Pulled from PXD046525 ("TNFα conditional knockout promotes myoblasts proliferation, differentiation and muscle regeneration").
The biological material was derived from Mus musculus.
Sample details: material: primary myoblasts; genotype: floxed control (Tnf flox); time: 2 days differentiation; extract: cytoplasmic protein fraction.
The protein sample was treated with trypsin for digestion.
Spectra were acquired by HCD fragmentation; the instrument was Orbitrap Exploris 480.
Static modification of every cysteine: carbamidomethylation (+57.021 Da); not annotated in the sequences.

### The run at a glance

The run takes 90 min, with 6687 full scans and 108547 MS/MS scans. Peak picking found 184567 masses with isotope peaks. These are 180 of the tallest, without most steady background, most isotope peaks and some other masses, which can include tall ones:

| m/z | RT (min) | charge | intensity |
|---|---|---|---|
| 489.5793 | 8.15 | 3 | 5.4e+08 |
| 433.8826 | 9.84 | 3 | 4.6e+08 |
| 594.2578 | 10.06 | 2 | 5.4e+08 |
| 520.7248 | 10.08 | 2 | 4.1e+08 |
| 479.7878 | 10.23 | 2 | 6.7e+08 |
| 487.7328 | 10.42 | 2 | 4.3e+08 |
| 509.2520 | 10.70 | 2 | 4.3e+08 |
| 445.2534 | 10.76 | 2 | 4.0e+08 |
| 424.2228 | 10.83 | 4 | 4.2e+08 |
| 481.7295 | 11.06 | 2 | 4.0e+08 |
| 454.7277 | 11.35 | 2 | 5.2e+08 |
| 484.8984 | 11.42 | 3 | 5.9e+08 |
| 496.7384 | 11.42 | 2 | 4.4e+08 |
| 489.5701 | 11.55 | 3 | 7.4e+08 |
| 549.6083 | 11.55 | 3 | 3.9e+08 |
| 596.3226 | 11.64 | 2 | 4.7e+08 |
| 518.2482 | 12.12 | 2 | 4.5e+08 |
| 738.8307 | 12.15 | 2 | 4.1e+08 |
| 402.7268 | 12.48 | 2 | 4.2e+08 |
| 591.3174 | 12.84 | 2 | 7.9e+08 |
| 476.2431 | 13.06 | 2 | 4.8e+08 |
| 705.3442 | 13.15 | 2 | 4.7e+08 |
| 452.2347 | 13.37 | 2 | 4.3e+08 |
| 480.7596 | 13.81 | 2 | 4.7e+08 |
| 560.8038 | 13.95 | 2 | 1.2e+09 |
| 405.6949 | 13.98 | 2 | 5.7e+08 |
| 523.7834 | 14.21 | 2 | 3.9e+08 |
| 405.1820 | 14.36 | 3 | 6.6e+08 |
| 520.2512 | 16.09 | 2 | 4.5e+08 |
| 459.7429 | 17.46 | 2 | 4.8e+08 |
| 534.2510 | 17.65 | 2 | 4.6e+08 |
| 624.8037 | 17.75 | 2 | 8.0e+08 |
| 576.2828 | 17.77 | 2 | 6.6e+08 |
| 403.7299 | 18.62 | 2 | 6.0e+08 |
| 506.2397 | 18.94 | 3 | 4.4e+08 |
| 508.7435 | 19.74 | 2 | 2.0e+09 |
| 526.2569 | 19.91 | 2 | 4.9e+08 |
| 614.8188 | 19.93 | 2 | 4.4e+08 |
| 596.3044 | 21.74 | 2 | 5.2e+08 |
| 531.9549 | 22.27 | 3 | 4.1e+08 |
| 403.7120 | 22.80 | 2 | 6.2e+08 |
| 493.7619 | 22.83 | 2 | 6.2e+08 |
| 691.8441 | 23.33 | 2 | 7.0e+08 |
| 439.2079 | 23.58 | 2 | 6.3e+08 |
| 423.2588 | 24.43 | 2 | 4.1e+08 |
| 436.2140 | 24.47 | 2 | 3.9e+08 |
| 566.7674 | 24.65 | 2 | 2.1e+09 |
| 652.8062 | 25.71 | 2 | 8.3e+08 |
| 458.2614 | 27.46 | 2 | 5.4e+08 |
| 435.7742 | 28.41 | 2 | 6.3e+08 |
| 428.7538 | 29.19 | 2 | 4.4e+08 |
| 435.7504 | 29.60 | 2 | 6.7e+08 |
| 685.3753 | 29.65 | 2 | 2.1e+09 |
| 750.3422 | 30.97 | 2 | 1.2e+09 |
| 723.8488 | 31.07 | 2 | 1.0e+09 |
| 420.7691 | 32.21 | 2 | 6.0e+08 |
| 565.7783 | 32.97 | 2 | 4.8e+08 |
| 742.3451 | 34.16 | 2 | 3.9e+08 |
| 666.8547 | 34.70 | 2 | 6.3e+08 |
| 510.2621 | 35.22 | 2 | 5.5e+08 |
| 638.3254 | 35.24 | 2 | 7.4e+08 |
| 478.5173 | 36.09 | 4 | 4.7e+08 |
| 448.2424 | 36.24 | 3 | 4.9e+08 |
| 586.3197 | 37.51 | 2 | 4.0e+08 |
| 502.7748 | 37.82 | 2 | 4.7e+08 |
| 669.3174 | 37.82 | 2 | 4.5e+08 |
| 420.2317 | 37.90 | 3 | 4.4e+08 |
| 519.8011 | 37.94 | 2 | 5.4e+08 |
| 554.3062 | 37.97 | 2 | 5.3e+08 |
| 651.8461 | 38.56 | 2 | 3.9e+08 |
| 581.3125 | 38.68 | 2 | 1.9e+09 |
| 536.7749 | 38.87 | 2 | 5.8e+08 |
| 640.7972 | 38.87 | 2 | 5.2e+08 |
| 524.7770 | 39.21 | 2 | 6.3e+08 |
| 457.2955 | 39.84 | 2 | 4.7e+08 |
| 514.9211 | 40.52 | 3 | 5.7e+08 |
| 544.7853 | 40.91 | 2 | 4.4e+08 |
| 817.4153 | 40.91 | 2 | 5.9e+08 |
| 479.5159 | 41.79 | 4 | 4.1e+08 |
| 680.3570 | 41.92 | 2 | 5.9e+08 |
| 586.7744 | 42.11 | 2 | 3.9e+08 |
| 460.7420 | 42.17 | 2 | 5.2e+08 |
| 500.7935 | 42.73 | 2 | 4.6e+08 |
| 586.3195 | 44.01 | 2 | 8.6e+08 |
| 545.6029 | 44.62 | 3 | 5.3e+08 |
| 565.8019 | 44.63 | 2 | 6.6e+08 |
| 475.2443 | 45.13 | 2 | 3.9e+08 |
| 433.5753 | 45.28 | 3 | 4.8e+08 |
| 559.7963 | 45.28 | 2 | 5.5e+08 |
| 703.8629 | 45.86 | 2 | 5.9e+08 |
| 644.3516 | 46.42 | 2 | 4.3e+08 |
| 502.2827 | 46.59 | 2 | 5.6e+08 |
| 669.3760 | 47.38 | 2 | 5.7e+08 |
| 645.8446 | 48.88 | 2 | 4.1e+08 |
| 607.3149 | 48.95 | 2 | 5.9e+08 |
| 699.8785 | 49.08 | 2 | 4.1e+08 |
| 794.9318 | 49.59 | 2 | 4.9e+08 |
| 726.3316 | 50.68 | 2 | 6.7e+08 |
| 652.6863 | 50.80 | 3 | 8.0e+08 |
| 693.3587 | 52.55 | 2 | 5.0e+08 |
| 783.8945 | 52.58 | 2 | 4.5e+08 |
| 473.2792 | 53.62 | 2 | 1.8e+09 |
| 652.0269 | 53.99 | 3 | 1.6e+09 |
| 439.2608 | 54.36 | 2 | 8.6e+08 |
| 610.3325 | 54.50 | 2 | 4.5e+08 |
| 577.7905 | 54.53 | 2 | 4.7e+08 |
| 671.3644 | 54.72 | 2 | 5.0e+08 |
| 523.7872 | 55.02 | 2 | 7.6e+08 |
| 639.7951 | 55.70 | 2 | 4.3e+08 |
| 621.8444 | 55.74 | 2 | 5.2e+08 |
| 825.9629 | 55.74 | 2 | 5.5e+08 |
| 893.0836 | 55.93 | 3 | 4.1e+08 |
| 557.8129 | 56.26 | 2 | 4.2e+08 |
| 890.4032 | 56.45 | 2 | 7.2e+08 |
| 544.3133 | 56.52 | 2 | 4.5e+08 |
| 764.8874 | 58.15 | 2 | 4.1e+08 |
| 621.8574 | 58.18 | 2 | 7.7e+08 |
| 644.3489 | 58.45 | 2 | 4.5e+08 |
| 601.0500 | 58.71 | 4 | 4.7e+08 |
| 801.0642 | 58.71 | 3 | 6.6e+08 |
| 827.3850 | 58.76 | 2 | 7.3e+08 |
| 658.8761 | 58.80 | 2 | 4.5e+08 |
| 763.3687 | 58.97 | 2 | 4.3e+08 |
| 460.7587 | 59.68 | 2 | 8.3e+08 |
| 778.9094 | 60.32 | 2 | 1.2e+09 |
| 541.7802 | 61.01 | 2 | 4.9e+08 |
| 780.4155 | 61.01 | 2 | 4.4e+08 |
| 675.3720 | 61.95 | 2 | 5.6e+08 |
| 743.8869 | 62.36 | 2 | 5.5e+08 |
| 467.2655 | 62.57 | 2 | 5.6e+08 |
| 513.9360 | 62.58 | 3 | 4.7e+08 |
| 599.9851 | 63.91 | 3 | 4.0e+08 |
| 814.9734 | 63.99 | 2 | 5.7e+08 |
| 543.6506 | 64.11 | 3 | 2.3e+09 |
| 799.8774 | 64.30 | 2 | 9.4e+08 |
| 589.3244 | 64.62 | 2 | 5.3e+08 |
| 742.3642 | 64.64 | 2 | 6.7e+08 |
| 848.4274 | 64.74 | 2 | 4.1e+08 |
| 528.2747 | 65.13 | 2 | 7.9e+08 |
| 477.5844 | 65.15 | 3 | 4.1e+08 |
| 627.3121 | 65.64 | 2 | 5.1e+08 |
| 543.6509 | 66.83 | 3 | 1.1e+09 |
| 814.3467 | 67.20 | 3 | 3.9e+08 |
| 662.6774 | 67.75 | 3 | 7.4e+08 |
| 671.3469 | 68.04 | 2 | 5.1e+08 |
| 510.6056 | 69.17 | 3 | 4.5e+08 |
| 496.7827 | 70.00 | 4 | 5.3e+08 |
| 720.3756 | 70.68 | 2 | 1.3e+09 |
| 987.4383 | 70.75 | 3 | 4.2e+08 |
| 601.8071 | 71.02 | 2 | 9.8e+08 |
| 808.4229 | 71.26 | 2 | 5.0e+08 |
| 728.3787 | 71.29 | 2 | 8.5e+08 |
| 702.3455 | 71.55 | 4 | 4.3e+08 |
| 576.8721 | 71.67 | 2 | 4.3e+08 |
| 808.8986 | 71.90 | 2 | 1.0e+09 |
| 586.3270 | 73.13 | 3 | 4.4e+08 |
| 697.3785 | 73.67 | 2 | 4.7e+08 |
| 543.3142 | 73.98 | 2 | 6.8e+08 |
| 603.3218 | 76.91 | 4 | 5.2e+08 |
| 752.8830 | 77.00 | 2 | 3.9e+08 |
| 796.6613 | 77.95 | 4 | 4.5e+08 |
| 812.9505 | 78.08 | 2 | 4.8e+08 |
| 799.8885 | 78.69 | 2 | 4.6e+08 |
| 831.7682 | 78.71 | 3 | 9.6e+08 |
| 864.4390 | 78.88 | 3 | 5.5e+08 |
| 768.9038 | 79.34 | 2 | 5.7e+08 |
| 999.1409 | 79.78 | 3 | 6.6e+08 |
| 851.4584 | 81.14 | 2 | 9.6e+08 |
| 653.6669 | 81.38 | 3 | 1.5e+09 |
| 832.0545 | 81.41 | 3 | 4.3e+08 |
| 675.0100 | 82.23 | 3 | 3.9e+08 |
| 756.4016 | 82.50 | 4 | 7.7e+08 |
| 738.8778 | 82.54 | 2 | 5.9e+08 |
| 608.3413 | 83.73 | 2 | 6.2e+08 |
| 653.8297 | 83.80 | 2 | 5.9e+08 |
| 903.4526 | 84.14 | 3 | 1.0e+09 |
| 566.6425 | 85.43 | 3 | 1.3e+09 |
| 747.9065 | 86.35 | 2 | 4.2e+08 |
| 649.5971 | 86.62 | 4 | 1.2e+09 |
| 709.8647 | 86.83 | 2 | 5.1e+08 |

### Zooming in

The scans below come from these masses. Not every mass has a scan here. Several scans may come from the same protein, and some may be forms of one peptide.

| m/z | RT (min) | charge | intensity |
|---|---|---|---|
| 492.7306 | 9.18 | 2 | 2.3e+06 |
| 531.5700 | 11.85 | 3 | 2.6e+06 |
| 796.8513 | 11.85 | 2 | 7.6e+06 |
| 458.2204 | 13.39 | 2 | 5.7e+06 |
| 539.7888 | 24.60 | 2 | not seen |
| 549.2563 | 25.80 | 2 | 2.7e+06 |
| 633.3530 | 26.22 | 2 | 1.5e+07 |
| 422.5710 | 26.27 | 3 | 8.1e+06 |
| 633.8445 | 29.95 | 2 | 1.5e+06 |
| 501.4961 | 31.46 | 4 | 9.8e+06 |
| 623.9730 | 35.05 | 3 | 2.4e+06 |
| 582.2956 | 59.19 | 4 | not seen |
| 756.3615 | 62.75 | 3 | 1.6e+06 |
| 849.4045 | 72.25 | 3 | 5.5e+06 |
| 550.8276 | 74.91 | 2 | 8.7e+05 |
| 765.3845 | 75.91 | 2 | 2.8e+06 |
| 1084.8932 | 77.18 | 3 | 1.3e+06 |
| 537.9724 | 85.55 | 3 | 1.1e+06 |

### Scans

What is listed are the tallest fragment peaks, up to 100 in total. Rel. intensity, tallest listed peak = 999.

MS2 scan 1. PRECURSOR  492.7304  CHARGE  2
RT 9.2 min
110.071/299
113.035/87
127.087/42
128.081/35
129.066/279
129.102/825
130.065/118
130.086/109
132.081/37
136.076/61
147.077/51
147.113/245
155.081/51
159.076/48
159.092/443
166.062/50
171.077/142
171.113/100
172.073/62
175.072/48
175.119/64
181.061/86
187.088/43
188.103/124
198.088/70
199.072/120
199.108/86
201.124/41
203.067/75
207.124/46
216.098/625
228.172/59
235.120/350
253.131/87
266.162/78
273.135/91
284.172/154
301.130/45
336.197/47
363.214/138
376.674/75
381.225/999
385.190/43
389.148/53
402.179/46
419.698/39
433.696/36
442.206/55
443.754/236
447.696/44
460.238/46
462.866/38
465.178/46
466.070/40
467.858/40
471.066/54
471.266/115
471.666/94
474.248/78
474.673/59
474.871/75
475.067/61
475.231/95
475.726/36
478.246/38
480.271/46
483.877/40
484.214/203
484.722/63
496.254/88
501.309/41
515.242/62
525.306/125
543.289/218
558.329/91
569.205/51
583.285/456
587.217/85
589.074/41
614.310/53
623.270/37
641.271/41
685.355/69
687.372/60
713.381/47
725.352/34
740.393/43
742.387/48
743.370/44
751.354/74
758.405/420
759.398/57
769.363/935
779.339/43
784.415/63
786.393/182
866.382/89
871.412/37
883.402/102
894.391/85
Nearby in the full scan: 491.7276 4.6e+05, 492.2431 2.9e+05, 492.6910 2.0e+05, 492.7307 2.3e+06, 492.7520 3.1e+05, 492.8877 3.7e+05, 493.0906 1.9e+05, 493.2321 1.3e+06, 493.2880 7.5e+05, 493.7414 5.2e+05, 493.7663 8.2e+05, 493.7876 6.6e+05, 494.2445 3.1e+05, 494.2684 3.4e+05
Best match: TNWSDPHK, probability 99%
Fragment assignments: 147.11 = y1; 284.17 = y2; 381.23 = y3; 496.25 = y4; 583.29 = y5; 769.36 = y6; 385.19 = y6²⁺; 883.40 = y7; 442.21 = y7²⁺; 216.10 = b2; 402.18 = b3; 129.10 = y1-H2O; 130.09 = y1-NH3; 266.16 = y2-H2O; 363.21 = y3-H2O; 478.25 = y4-H2O; 751.35 = y6-H2O; 376.67 = y6-NH3²⁺; 866.38 = y7-NH3; 433.70 = y7-NH3²⁺; 198.09 = b2-H2O; 199.07 = b2-NH3; 587.22 = b5-NH3; 188.10 = a2; 484.21 = precursor-NH3²⁺; 175.07 = internal-SD-CO; 203.07 = internal-SD; 207.12 = internal-PH-CO; 235.12 = internal-PH; 273.14 = internal-NW-CO; 301.13 = internal-NW; 389.15 = internal-WSD; 110.07 = immonium H; 159.09 = immonium W

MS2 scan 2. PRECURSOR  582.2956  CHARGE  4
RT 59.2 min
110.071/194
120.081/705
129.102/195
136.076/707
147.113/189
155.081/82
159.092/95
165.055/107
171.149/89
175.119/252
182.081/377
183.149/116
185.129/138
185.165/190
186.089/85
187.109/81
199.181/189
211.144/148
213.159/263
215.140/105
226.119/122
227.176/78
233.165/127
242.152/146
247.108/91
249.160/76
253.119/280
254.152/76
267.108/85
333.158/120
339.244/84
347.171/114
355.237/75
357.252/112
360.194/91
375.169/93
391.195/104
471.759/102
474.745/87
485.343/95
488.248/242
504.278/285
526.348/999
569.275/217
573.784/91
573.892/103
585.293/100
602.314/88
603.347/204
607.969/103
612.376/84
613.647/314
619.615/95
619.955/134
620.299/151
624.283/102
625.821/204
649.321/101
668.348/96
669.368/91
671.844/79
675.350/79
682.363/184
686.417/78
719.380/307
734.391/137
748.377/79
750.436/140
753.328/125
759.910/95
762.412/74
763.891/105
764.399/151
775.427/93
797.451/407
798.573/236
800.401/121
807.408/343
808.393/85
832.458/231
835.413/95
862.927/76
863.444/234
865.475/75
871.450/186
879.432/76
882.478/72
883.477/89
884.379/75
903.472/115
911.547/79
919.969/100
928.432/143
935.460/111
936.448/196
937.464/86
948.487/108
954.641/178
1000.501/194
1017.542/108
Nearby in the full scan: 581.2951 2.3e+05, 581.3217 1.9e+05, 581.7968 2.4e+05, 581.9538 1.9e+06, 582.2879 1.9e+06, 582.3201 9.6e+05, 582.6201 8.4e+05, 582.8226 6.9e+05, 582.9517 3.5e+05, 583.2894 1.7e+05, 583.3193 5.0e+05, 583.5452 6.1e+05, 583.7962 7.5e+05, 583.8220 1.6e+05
Best match: AGT(-h2o)YLPQSYLIHEHMVITDR, probability 80%
Fragment assignments: 175.12 = y1; 391.20 = y3; 504.28 = y4; 603.35 = y5; 734.39 = y6; 871.45 = y7; 1000.50 = y8; 569.28 = y9²⁺; 625.82 = y10²⁺; 682.36 = y11²⁺; 763.89 = y12²⁺; 807.41 = y13²⁺; 919.97 = y15²⁺; 613.65 = y15³⁺; 375.17 = b4; 488.25 = b5; 585.29 = b6; 800.40 = b8; 862.93 = y14-NH3²⁺; 347.17 = a4; 360.19 = internal-T(-h2o)YL; 110.07 = immonium H; 136.08 = immonium Y; 764.40 = y12²⁺ M+1

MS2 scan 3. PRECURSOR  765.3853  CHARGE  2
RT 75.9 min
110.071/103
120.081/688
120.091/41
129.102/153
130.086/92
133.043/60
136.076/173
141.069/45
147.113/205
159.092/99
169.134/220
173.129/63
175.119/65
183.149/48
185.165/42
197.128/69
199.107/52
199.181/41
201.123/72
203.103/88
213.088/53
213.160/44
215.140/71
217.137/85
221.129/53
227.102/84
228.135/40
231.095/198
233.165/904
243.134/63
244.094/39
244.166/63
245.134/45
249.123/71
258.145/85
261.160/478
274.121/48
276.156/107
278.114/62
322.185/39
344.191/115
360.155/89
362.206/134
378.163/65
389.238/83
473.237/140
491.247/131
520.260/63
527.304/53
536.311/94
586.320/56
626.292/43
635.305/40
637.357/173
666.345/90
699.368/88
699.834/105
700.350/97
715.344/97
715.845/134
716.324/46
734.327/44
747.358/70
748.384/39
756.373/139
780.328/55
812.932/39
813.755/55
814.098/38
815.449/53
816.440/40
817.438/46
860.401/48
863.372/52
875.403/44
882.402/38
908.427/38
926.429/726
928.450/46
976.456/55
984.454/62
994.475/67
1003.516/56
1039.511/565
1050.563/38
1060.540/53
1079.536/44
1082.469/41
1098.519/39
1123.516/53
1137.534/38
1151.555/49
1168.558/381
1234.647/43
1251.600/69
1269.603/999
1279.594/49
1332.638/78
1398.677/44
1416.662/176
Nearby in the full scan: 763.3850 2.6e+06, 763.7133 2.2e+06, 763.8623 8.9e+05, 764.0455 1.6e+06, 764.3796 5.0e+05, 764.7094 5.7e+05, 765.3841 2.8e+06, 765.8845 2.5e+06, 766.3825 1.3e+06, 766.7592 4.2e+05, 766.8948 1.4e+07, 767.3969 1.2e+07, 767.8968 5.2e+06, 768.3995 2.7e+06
Best match: IFTELCETFLEK, probability 99%
Fragment assignments: 147.11 = y1; 276.16 = y2; 389.24 = y3; 536.31 = y4; 637.36 = y5; 926.43 = y7; 1039.51 = y8; 520.26 = y8²⁺; 1168.56 = y9; 1269.60 = y10; 635.31 = y10²⁺; 1416.66 = y11; 261.16 = b2; 362.21 = b3; 491.25 = b4; 129.10 = y1-H2O; 130.09 = y1-NH3; 258.15 = y2-H2O; 748.38 = y6-H2O; 908.43 = y7-H2O; 1251.60 = y10-H2O; 626.29 = y10-H2O²⁺; 699.83 = y11-H2O²⁺; 473.24 = b4-H2O; 586.32 = b5-H2O; 875.40 = b7-H2O; 1123.52 = b9-H2O; 233.17 = a2; 756.37 = precursor-H2O²⁺; 203.10 = internal-TE-CO; 213.09 = internal-TE-H2O; 215.14 = internal-EL-CO; 221.13 = internal-FT-CO; 231.10 = internal-TE; 243.13 = internal-EL; 249.12 = internal-FT; 274.12 = internal-LC; 360.16 = internal-FTE-H2O; 378.16 = internal-FTE; 120.08 = immonium F; 133.04 = immonium C(cam)

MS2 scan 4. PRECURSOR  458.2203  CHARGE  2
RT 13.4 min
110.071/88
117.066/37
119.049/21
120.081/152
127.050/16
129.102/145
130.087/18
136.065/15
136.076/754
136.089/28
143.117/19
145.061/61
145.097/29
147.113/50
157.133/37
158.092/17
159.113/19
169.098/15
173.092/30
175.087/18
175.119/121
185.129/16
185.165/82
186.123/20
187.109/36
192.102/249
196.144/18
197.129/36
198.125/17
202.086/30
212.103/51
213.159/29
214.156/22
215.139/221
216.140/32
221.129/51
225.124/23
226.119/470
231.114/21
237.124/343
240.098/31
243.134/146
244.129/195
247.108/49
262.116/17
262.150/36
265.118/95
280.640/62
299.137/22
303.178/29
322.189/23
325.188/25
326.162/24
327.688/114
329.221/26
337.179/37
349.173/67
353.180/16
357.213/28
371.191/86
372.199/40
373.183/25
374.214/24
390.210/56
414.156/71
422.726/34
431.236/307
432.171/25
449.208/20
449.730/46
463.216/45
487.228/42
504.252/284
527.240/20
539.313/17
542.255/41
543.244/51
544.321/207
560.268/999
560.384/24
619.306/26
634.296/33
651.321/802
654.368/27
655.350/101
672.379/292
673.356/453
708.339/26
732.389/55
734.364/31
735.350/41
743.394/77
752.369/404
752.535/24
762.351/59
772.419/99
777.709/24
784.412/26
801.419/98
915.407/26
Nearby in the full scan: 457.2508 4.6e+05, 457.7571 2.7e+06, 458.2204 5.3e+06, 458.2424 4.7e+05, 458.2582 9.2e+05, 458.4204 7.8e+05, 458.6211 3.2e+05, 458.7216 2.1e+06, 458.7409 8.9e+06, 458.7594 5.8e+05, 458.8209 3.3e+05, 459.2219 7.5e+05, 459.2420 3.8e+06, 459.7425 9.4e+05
Best match: YTFNQSR, probability 99%
Fragment assignments: 175.12 = y1; 262.15 = y2; 390.21 = y3; 504.25 = y4; 651.32 = y5; 326.16 = y5²⁺; 752.37 = y6; 265.12 = b2; 158.09 = y1-NH3; 372.20 = y3-H2O; 373.18 = y3-NH3; 487.23 = y4-NH3; 634.30 = y5-NH3; 734.36 = y6-H2O; 247.11 = b2-H2O; 237.12 = a2; 120.08 = immonium F; 136.08 = immonium Y

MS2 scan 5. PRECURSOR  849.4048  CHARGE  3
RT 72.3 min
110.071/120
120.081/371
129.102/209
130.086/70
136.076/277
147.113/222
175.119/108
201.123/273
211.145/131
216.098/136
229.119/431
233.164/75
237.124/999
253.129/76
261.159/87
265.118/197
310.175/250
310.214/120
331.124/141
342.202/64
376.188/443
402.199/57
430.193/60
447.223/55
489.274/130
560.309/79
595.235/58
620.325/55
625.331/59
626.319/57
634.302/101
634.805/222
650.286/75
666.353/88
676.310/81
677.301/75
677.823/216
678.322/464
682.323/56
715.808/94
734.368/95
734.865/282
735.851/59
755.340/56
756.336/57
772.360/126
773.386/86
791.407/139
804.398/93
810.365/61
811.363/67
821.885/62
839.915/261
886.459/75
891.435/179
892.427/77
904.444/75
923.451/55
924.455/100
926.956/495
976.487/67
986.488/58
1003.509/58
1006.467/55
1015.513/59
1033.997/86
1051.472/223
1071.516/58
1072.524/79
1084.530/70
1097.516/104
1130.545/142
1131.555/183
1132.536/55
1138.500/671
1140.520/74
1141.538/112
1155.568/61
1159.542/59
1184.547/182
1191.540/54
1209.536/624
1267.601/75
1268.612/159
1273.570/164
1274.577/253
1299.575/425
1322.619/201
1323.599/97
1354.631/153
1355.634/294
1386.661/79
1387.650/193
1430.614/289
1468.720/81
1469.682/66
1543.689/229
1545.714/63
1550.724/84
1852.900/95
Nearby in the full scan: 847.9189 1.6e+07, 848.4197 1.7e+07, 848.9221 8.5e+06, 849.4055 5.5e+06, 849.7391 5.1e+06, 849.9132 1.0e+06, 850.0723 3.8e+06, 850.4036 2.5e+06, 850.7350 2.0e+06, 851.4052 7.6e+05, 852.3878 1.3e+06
Best match: TYNTDVPLVLMN(deam)SFNTDEDTKK, probability 99%
Fragment assignments: 147.11 = y1; 620.33 = y5; 1097.52 = y9; 1184.55 = y10; 1299.58 = y11; 650.29 = y11²⁺; 1430.61 = y12; 715.81 = y12²⁺; 1543.69 = y13; 772.36 = y13²⁺; 821.89 = y14²⁺; 1852.90 = y16; 926.96 = y16²⁺; 976.49 = y17²⁺; 1034.00 = y18²⁺; 1084.53 = y19²⁺; 1141.54 = y20²⁺; 265.12 = b2; 595.24 = b5; 904.44 = b8; 1003.51 = b9; 129.10 = y1-H2O; 130.09 = y1-NH3; 1132.54 = y20-H2O²⁺; 986.49 = b9-NH3; 1191.54 = b21-H2O²⁺; 237.12 = a2; 310.21 = internal-VPL; 331.12 = internal-NTD; 430.19 = internal-NTDV; 120.08 = immonium F; 136.08 = immonium Y

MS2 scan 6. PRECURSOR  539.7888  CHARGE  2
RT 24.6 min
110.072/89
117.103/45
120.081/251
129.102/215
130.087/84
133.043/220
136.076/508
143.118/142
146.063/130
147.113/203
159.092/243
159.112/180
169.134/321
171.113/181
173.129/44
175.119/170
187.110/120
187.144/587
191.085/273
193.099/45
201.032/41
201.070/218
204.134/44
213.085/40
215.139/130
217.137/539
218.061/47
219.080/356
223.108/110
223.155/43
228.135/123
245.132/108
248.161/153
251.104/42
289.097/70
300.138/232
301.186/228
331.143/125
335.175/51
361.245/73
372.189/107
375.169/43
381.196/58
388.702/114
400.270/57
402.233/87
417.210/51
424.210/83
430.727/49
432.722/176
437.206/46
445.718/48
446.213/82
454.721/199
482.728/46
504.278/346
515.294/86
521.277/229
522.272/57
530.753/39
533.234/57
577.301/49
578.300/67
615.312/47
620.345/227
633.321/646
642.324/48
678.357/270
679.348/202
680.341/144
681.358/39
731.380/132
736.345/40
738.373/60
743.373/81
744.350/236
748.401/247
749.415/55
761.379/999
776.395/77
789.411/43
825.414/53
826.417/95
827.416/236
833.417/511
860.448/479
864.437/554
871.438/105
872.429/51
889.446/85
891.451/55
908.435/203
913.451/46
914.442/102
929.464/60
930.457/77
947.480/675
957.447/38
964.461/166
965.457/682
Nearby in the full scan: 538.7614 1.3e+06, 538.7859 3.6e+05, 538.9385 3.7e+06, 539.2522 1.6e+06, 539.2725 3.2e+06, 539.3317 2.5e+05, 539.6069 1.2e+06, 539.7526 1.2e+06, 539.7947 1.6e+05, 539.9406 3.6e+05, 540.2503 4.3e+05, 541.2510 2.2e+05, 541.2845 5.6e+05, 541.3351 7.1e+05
Best match: TLWYDRPK, probability 95%
Fragment assignments: 147.11 = y1; 400.27 = y3; 515.29 = y4; 678.36 = y5; 864.44 = y6; 432.72 = y6²⁺; 215.14 = b2; 129.10 = y1-H2O; 130.09 = y1-NH3; 424.21 = y6-NH3²⁺; 187.14 = a2; 136.08 = immonium Y; 159.09 = immonium W

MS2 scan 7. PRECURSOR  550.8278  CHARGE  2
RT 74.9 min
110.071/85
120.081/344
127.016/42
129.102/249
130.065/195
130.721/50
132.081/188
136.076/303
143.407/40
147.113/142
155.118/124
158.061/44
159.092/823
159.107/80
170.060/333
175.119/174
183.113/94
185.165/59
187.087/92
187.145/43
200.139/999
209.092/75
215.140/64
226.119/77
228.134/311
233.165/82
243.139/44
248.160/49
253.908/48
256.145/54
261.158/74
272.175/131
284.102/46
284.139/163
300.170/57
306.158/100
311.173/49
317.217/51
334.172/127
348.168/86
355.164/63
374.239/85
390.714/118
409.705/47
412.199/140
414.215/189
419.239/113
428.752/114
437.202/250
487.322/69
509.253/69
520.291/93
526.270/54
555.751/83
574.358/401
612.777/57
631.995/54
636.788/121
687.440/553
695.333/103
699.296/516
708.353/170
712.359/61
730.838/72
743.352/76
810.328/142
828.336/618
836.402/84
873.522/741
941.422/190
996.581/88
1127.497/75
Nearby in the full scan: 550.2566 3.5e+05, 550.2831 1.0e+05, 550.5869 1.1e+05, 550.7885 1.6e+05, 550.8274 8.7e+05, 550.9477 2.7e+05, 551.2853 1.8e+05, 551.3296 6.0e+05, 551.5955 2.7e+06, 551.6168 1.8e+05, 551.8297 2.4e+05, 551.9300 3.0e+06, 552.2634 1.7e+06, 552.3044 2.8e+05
Best match: NLWISLGAVK, probability 99%
Fragment assignments: 147.11 = y1; 317.22 = y3; 374.24 = y4; 487.32 = y5; 574.36 = y6; 687.44 = y7; 873.52 = y8; 228.13 = b2; 414.22 = b3; 129.10 = y1-H2O; 428.75 = y8-NH3²⁺; 200.14 = a2; 159.09 = immonium W

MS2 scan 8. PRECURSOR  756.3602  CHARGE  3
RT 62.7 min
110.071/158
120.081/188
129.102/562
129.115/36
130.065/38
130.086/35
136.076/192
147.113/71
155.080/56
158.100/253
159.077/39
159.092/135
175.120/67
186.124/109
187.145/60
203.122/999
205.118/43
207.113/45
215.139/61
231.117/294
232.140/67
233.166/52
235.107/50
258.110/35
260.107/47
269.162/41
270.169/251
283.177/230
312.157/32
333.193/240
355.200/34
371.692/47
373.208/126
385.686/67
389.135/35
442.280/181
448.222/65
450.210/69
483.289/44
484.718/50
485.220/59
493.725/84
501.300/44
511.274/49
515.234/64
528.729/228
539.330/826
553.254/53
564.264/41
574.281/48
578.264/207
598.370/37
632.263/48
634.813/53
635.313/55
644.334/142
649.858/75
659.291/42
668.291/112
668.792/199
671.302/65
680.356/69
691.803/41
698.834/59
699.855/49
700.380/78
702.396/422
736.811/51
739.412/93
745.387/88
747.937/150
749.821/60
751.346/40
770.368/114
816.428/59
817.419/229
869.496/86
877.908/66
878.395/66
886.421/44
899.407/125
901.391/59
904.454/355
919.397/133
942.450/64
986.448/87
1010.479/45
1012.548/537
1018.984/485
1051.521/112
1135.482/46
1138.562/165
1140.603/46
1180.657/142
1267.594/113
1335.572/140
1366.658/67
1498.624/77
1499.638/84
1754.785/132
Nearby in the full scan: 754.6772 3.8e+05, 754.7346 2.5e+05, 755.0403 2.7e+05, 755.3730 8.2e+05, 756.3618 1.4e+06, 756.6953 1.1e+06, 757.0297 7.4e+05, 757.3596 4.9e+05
Best match: unidentified

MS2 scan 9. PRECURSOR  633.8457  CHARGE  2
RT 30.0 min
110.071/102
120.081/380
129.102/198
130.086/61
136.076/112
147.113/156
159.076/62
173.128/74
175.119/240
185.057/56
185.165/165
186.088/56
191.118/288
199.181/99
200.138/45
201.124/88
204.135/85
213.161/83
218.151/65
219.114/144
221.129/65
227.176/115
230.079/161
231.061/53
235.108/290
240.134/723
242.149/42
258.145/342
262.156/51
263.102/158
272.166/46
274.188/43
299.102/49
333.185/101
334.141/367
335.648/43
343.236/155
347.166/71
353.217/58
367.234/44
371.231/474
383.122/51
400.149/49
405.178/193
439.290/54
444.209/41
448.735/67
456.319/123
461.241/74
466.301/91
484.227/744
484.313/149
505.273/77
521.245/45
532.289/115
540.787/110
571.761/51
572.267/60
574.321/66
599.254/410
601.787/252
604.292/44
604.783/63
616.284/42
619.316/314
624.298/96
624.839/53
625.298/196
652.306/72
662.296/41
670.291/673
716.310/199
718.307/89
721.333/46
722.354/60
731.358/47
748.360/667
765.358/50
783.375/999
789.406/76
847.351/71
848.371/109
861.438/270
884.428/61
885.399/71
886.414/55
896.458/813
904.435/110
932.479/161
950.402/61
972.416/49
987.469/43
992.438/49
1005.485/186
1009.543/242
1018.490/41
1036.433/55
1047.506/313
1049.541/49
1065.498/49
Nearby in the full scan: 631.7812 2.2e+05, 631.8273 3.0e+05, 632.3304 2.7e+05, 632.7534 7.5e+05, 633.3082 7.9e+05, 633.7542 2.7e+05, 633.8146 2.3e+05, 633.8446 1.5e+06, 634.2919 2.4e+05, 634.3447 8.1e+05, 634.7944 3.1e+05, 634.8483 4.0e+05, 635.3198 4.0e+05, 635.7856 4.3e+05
Best match: GTVIIIAN(deam)HGDR, probability 99%
Fragment assignments: 175.12 = y1; 347.17 = y3; 484.23 = y4; 599.25 = y5; 670.29 = y6; 335.65 = y6²⁺; 783.38 = y7; 896.46 = y8; 448.74 = y8²⁺; 1009.54 = y9; 505.27 = y9²⁺; 159.08 = b2; 258.15 = b3; 371.23 = b4; 484.31 = b5; 765.36 = y7-H2O; 240.13 = b3-H2O; 353.22 = b4-H2O; 466.30 = b5-H2O; 343.24 = a4; 456.32 = a5; 624.84 = precursor-H2O²⁺; 173.13 = internal-TV-CO; 185.17 = internal-VI-CO; 199.18 = internal-II-CO; 201.12 = internal-TV; 213.16 = internal-VI; 227.18 = internal-II; 110.07 = immonium H

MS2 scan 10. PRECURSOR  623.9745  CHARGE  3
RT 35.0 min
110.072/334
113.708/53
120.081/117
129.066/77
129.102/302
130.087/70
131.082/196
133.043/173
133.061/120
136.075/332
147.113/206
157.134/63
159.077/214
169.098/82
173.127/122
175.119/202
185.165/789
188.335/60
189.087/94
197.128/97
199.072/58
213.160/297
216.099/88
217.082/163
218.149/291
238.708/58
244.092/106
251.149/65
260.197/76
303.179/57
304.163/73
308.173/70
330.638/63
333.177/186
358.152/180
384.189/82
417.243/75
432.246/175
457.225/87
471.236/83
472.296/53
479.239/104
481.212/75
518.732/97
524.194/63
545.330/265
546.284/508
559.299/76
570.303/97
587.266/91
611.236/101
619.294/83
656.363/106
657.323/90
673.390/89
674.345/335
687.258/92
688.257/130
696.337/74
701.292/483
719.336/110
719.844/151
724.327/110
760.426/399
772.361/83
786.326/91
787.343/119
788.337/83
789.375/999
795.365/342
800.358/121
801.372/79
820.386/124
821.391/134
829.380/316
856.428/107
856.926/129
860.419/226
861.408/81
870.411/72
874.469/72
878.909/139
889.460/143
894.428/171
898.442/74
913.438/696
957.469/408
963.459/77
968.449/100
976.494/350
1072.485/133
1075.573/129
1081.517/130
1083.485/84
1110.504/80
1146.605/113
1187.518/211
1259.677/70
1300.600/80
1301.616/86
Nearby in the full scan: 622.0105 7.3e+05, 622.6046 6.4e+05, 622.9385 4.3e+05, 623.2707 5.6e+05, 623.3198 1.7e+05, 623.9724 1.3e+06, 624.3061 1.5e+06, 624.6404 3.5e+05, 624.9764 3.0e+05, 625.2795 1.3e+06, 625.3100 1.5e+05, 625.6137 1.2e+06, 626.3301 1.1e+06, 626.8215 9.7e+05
Best match: ASEEGHLAVSESQLVDAK, probability 90%
Fragment assignments: 147.11 = y1; 218.15 = y2; 333.18 = y3; 432.25 = y4; 545.33 = y5; 673.39 = y6; 760.43 = y7; 889.46 = y8; 976.49 = y9; 1075.57 = y10; 1146.61 = y11; 1259.68 = y12; 856.43 = y16²⁺; 159.08 = b2; 611.24 = b6; 724.33 = b7; 795.37 = b8; 894.43 = b9; 1110.50 = b11; 719.84 = b14²⁺; 129.10 = y1-H2O; 130.09 = y1-NH3; 656.36 = y6-NH3; 963.46 = b10-H2O; 131.08 = a2; 308.17 = internal-GHL; 110.07 = immonium H; 856.93 = y16²⁺ M+1

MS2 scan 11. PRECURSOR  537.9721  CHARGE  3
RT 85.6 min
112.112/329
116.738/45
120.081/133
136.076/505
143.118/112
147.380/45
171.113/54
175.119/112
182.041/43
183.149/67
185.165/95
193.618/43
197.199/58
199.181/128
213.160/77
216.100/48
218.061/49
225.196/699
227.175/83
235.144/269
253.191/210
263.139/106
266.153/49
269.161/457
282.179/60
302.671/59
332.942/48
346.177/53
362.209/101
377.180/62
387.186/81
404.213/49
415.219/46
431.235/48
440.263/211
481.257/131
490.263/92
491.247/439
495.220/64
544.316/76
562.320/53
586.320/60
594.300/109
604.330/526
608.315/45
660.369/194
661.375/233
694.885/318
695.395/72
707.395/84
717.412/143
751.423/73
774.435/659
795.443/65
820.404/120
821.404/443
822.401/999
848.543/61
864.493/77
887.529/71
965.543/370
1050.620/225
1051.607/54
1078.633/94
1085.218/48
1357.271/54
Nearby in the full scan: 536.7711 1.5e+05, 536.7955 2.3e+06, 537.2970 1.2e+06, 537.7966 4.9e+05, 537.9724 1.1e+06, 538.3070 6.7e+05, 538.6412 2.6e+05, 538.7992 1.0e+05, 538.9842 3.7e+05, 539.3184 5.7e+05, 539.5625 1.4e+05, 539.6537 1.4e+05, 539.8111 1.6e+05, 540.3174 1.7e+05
Best match: YVVLSYLGLLSQEK, probability 99%
Fragment assignments: 404.21 = y3; 491.25 = y4; 604.33 = y5; 302.67 = y5²⁺; 717.41 = y6; 774.44 = y7; 887.53 = y8; 263.14 = b2; 362.21 = b3; 562.32 = b5; 387.19 = y3-NH3; 586.32 = y5-H2O; 544.32 = b5-H2O; 235.14 = a2; 136.08 = immonium Y

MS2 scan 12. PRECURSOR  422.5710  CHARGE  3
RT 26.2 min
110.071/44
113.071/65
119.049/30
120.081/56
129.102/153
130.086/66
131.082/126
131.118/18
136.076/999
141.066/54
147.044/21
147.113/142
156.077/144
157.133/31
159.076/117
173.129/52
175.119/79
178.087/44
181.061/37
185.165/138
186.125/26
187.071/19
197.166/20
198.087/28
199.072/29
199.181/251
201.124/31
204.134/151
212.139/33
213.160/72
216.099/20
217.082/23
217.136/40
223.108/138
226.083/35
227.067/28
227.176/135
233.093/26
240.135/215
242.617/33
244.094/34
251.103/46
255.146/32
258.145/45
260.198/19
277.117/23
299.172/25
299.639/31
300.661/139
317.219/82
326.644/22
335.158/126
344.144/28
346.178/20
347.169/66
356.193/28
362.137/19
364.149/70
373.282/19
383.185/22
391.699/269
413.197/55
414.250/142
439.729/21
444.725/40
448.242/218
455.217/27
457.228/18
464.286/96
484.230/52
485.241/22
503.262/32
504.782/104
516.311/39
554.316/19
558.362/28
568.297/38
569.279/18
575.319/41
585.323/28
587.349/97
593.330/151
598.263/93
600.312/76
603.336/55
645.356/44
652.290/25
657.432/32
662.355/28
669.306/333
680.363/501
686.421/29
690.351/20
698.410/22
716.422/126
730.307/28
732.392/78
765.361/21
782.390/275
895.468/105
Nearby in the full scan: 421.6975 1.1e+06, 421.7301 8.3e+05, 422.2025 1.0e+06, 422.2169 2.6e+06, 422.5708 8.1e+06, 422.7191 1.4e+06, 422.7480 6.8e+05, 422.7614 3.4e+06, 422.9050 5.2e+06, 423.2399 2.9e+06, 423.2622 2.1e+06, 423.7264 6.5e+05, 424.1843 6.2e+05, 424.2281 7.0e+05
Relative to scan 9, this peptide measures about 0.99 Da lighter. The peaks in common include scan 9's b2, b3, y1, y3 and y4. Shifted by that mass, divided by the ion's charge: that scan's y5 to 598.26, y6 to 669.31, y6²⁺ to 335.16, y7 to 782.39, y8 to 895.47.
Best match: GTVIIIANHGDR, probability 99%
Fragment assignments: 175.12 = y1; 347.17 = y3; 484.23 = y4; 242.62 = y4²⁺; 598.26 = y5; 299.64 = y5²⁺; 669.31 = y6; 335.16 = y6²⁺; 782.39 = y7; 391.70 = y7²⁺; 895.47 = y8; 448.24 = y8²⁺; 504.78 = y9²⁺; 554.32 = y10²⁺; 159.08 = b2; 258.15 = b3; 326.64 = y6-NH3²⁺; 765.36 = y7-NH3; 383.19 = y7-NH3²⁺; 439.73 = y8-NH3²⁺; 141.07 = b2-H2O; 240.14 = b3-H2O; 131.08 = a2; 299.17 = internal-IAN; 110.07 = immonium H

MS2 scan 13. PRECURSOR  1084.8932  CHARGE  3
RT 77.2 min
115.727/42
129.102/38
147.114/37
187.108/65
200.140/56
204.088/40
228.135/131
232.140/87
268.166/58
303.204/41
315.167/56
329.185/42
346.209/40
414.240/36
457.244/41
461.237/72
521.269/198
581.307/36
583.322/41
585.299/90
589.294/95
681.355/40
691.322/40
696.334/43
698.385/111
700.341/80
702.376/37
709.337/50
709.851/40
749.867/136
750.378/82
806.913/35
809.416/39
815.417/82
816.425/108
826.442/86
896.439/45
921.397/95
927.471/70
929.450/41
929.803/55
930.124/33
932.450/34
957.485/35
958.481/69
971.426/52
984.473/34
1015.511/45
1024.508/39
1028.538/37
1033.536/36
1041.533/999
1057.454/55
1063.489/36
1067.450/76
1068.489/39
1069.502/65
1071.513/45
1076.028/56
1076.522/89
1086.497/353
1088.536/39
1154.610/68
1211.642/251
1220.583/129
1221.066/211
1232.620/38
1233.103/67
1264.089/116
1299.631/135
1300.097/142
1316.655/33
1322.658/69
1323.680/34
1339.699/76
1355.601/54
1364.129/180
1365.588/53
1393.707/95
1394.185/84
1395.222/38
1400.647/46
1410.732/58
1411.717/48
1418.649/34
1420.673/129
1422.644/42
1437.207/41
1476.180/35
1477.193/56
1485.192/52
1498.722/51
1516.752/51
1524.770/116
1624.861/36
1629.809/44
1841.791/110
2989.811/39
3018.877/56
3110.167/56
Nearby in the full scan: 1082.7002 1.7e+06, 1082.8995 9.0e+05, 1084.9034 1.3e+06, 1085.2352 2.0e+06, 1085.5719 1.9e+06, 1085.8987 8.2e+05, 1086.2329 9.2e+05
Best match: NLTQQLQTTCQTVLVNAQGLPQNIQDQAK, probability 99%
Fragment assignments: 147.11 = y1; 346.21 = y3; 461.24 = y4; 589.29 = y5; 702.38 = y6; 816.43 = y7; 1041.53 = y9; 521.27 = y9²⁺; 1154.61 = y10; 1211.64 = y11; 1339.70 = y12; 1410.73 = y13; 1524.77 = y14; 228.14 = b2; 329.19 = b3; 457.24 = b4; 585.30 = b5; 698.39 = b6; 826.44 = b7; 1028.54 = b9; 1516.75 = b13; 1629.81 = b14; 129.10 = y1-H2O; 1024.51 = y9-NH3; 1322.66 = y12-NH3; 1393.71 = y13-NH3; 681.36 = b6-NH3; 809.42 = b7-NH3; 1400.65 = b12-NH3; 1498.72 = b13-H2O; 200.14 = a2; 268.17 = internal-GLP; 581.31 = internal-PQNIQ; 696.33 = internal-PQNIQD

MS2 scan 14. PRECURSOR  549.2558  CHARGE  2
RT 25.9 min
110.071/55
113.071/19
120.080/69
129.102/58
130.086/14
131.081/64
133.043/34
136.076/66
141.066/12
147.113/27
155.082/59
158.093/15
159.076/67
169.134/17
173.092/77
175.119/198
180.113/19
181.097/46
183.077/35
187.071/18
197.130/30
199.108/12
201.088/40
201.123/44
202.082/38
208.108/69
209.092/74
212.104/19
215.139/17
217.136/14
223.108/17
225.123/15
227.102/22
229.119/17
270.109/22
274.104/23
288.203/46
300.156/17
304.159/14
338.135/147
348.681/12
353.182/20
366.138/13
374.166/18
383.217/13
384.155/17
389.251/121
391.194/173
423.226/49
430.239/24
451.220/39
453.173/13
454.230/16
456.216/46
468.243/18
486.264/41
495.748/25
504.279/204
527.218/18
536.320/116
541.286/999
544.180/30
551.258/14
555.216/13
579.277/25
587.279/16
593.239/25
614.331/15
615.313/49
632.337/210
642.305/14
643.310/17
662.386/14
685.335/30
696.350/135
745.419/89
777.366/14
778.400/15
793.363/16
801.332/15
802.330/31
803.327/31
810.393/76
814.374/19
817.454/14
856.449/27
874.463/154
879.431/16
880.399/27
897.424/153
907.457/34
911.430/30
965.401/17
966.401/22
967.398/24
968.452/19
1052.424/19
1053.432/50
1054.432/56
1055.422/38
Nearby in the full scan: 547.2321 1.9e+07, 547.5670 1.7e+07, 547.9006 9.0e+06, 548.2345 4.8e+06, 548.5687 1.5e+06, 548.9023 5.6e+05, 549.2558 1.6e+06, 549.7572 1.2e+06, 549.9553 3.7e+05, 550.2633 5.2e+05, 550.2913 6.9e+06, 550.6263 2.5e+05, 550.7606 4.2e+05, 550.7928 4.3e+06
Best match: EASNCFTIR, probability 99%
Fragment assignments: 175.12 = y1; 288.20 = y2; 389.25 = y3; 536.32 = y4; 696.35 = y5; 348.68 = y5²⁺; 810.39 = y6; 897.42 = y7; 201.09 = b2; 158.09 = y1-NH3; 793.36 = y6-NH3; 880.40 = y7-NH3; 183.08 = b2-H2O; 270.11 = b3-H2O; 384.16 = b4-H2O; 544.18 = b5-H2O; 173.09 = a2; 120.08 = immonium F; 133.04 = immonium C(cam)

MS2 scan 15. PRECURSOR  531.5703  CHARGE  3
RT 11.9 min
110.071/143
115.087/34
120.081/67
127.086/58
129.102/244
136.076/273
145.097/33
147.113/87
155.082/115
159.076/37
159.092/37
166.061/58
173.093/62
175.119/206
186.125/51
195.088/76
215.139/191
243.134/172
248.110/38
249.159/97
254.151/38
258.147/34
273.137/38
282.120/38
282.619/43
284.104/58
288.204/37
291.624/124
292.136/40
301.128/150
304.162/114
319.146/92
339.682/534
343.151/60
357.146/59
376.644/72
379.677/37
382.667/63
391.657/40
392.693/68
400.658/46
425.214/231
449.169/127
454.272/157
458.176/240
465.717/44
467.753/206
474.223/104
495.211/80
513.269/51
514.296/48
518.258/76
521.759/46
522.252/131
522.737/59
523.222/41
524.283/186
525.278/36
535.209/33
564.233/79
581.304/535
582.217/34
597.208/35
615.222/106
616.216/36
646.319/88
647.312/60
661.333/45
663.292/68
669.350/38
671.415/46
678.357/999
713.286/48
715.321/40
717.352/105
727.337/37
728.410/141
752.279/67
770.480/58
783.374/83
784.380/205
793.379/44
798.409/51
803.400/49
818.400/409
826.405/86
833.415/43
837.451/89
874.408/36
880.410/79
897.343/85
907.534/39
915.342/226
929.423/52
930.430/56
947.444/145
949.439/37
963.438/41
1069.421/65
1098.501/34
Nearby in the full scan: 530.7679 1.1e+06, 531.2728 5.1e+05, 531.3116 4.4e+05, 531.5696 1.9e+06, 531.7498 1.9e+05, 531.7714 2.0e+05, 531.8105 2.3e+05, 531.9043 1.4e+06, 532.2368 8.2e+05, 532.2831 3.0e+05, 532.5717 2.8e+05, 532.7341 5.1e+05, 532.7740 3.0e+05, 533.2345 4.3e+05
Best match: YHGHSMSDPGVSYR, probability 99%
Fragment assignments: 175.12 = y1; 425.21 = y3; 524.28 = y4; 581.30 = y5; 678.36 = y6; 339.68 = y6²⁺; 793.38 = y7; 880.41 = y8; 1098.50 = y10; 715.32 = y13²⁺; 301.13 = b2; 495.21 = b4; 248.11 = b4²⁺; 291.62 = b5²⁺; 713.29 = b6; 357.15 = b6²⁺; 400.66 = b7²⁺; 915.34 = b8; 458.18 = b8²⁺; 1069.42 = b10; 535.21 = b10²⁺; 661.33 = y6-NH3; 564.23 = b5-H2O; 282.62 = b5-H2O²⁺; 391.66 = b7-H2O²⁺; 897.34 = b8-H2O; 449.17 = b8-H2O²⁺; 273.14 = a2; 127.09 = internal-PG-CO; 155.08 = internal-PG; 195.09 = internal-HG; 254.15 = internal-PGV; 282.12 = internal-GHS; 110.07 = immonium H; 136.08 = immonium Y

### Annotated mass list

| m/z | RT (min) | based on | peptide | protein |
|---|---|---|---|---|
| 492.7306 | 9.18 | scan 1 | TNWSDPHK | Dcxr |
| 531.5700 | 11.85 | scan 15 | YHGHSMSDPGVSYR | Pdha1 |
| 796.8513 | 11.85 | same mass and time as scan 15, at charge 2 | YHGHSMSDPGVSYR | Pdha1 |
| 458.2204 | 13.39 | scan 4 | YTFNQSR | Ugp2 |
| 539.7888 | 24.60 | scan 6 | TLWYDRPK | Alanyl-tRNA editing protein Aarsd1 (A2A4P4) |
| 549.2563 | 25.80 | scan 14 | EASNCFTIR | Itm2b |
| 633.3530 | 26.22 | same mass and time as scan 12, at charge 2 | GTVIIIANHGDR | Ugp2 |
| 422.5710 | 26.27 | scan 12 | GTVIIIANHGDR | Ugp2 |
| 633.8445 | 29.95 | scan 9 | GTVIIIAN(deam)HGDR | Ugp2 |
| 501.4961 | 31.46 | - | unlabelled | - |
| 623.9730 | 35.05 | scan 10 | ASEEGHLAVSESQLVDAK | Slc41a3 |
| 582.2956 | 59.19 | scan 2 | AGT(-h2o)YLPQSYLIHEHMVITDR (uncertain) | Itm2b, if the peptide is right |
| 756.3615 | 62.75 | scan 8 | unlabelled | - |
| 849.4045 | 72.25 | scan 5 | TYNTDVPLVLMN(deam)SFNTDEDTKK | Ugp2 |
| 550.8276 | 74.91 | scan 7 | NLWISLGAVK | Ugp2 |
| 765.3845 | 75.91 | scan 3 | IFTELCETFLEK | Tnpo3 |
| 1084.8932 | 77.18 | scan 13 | NLTQQLQTTCQTVLVNAQGLPQNIQDQAK | Plin2 |
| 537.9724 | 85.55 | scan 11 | YVVLSYLGLLSQEK | Bcl2l13 |

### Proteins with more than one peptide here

- Scans 4, 5, 7, 9 and 12: 4 peptides of UTP--glucose-1-phosphate uridylyltransferase (Ugp2, Q91ZJ5). These scans cover residues 152-173, 186-192, 331-340 and 474-485 of its 508 residues.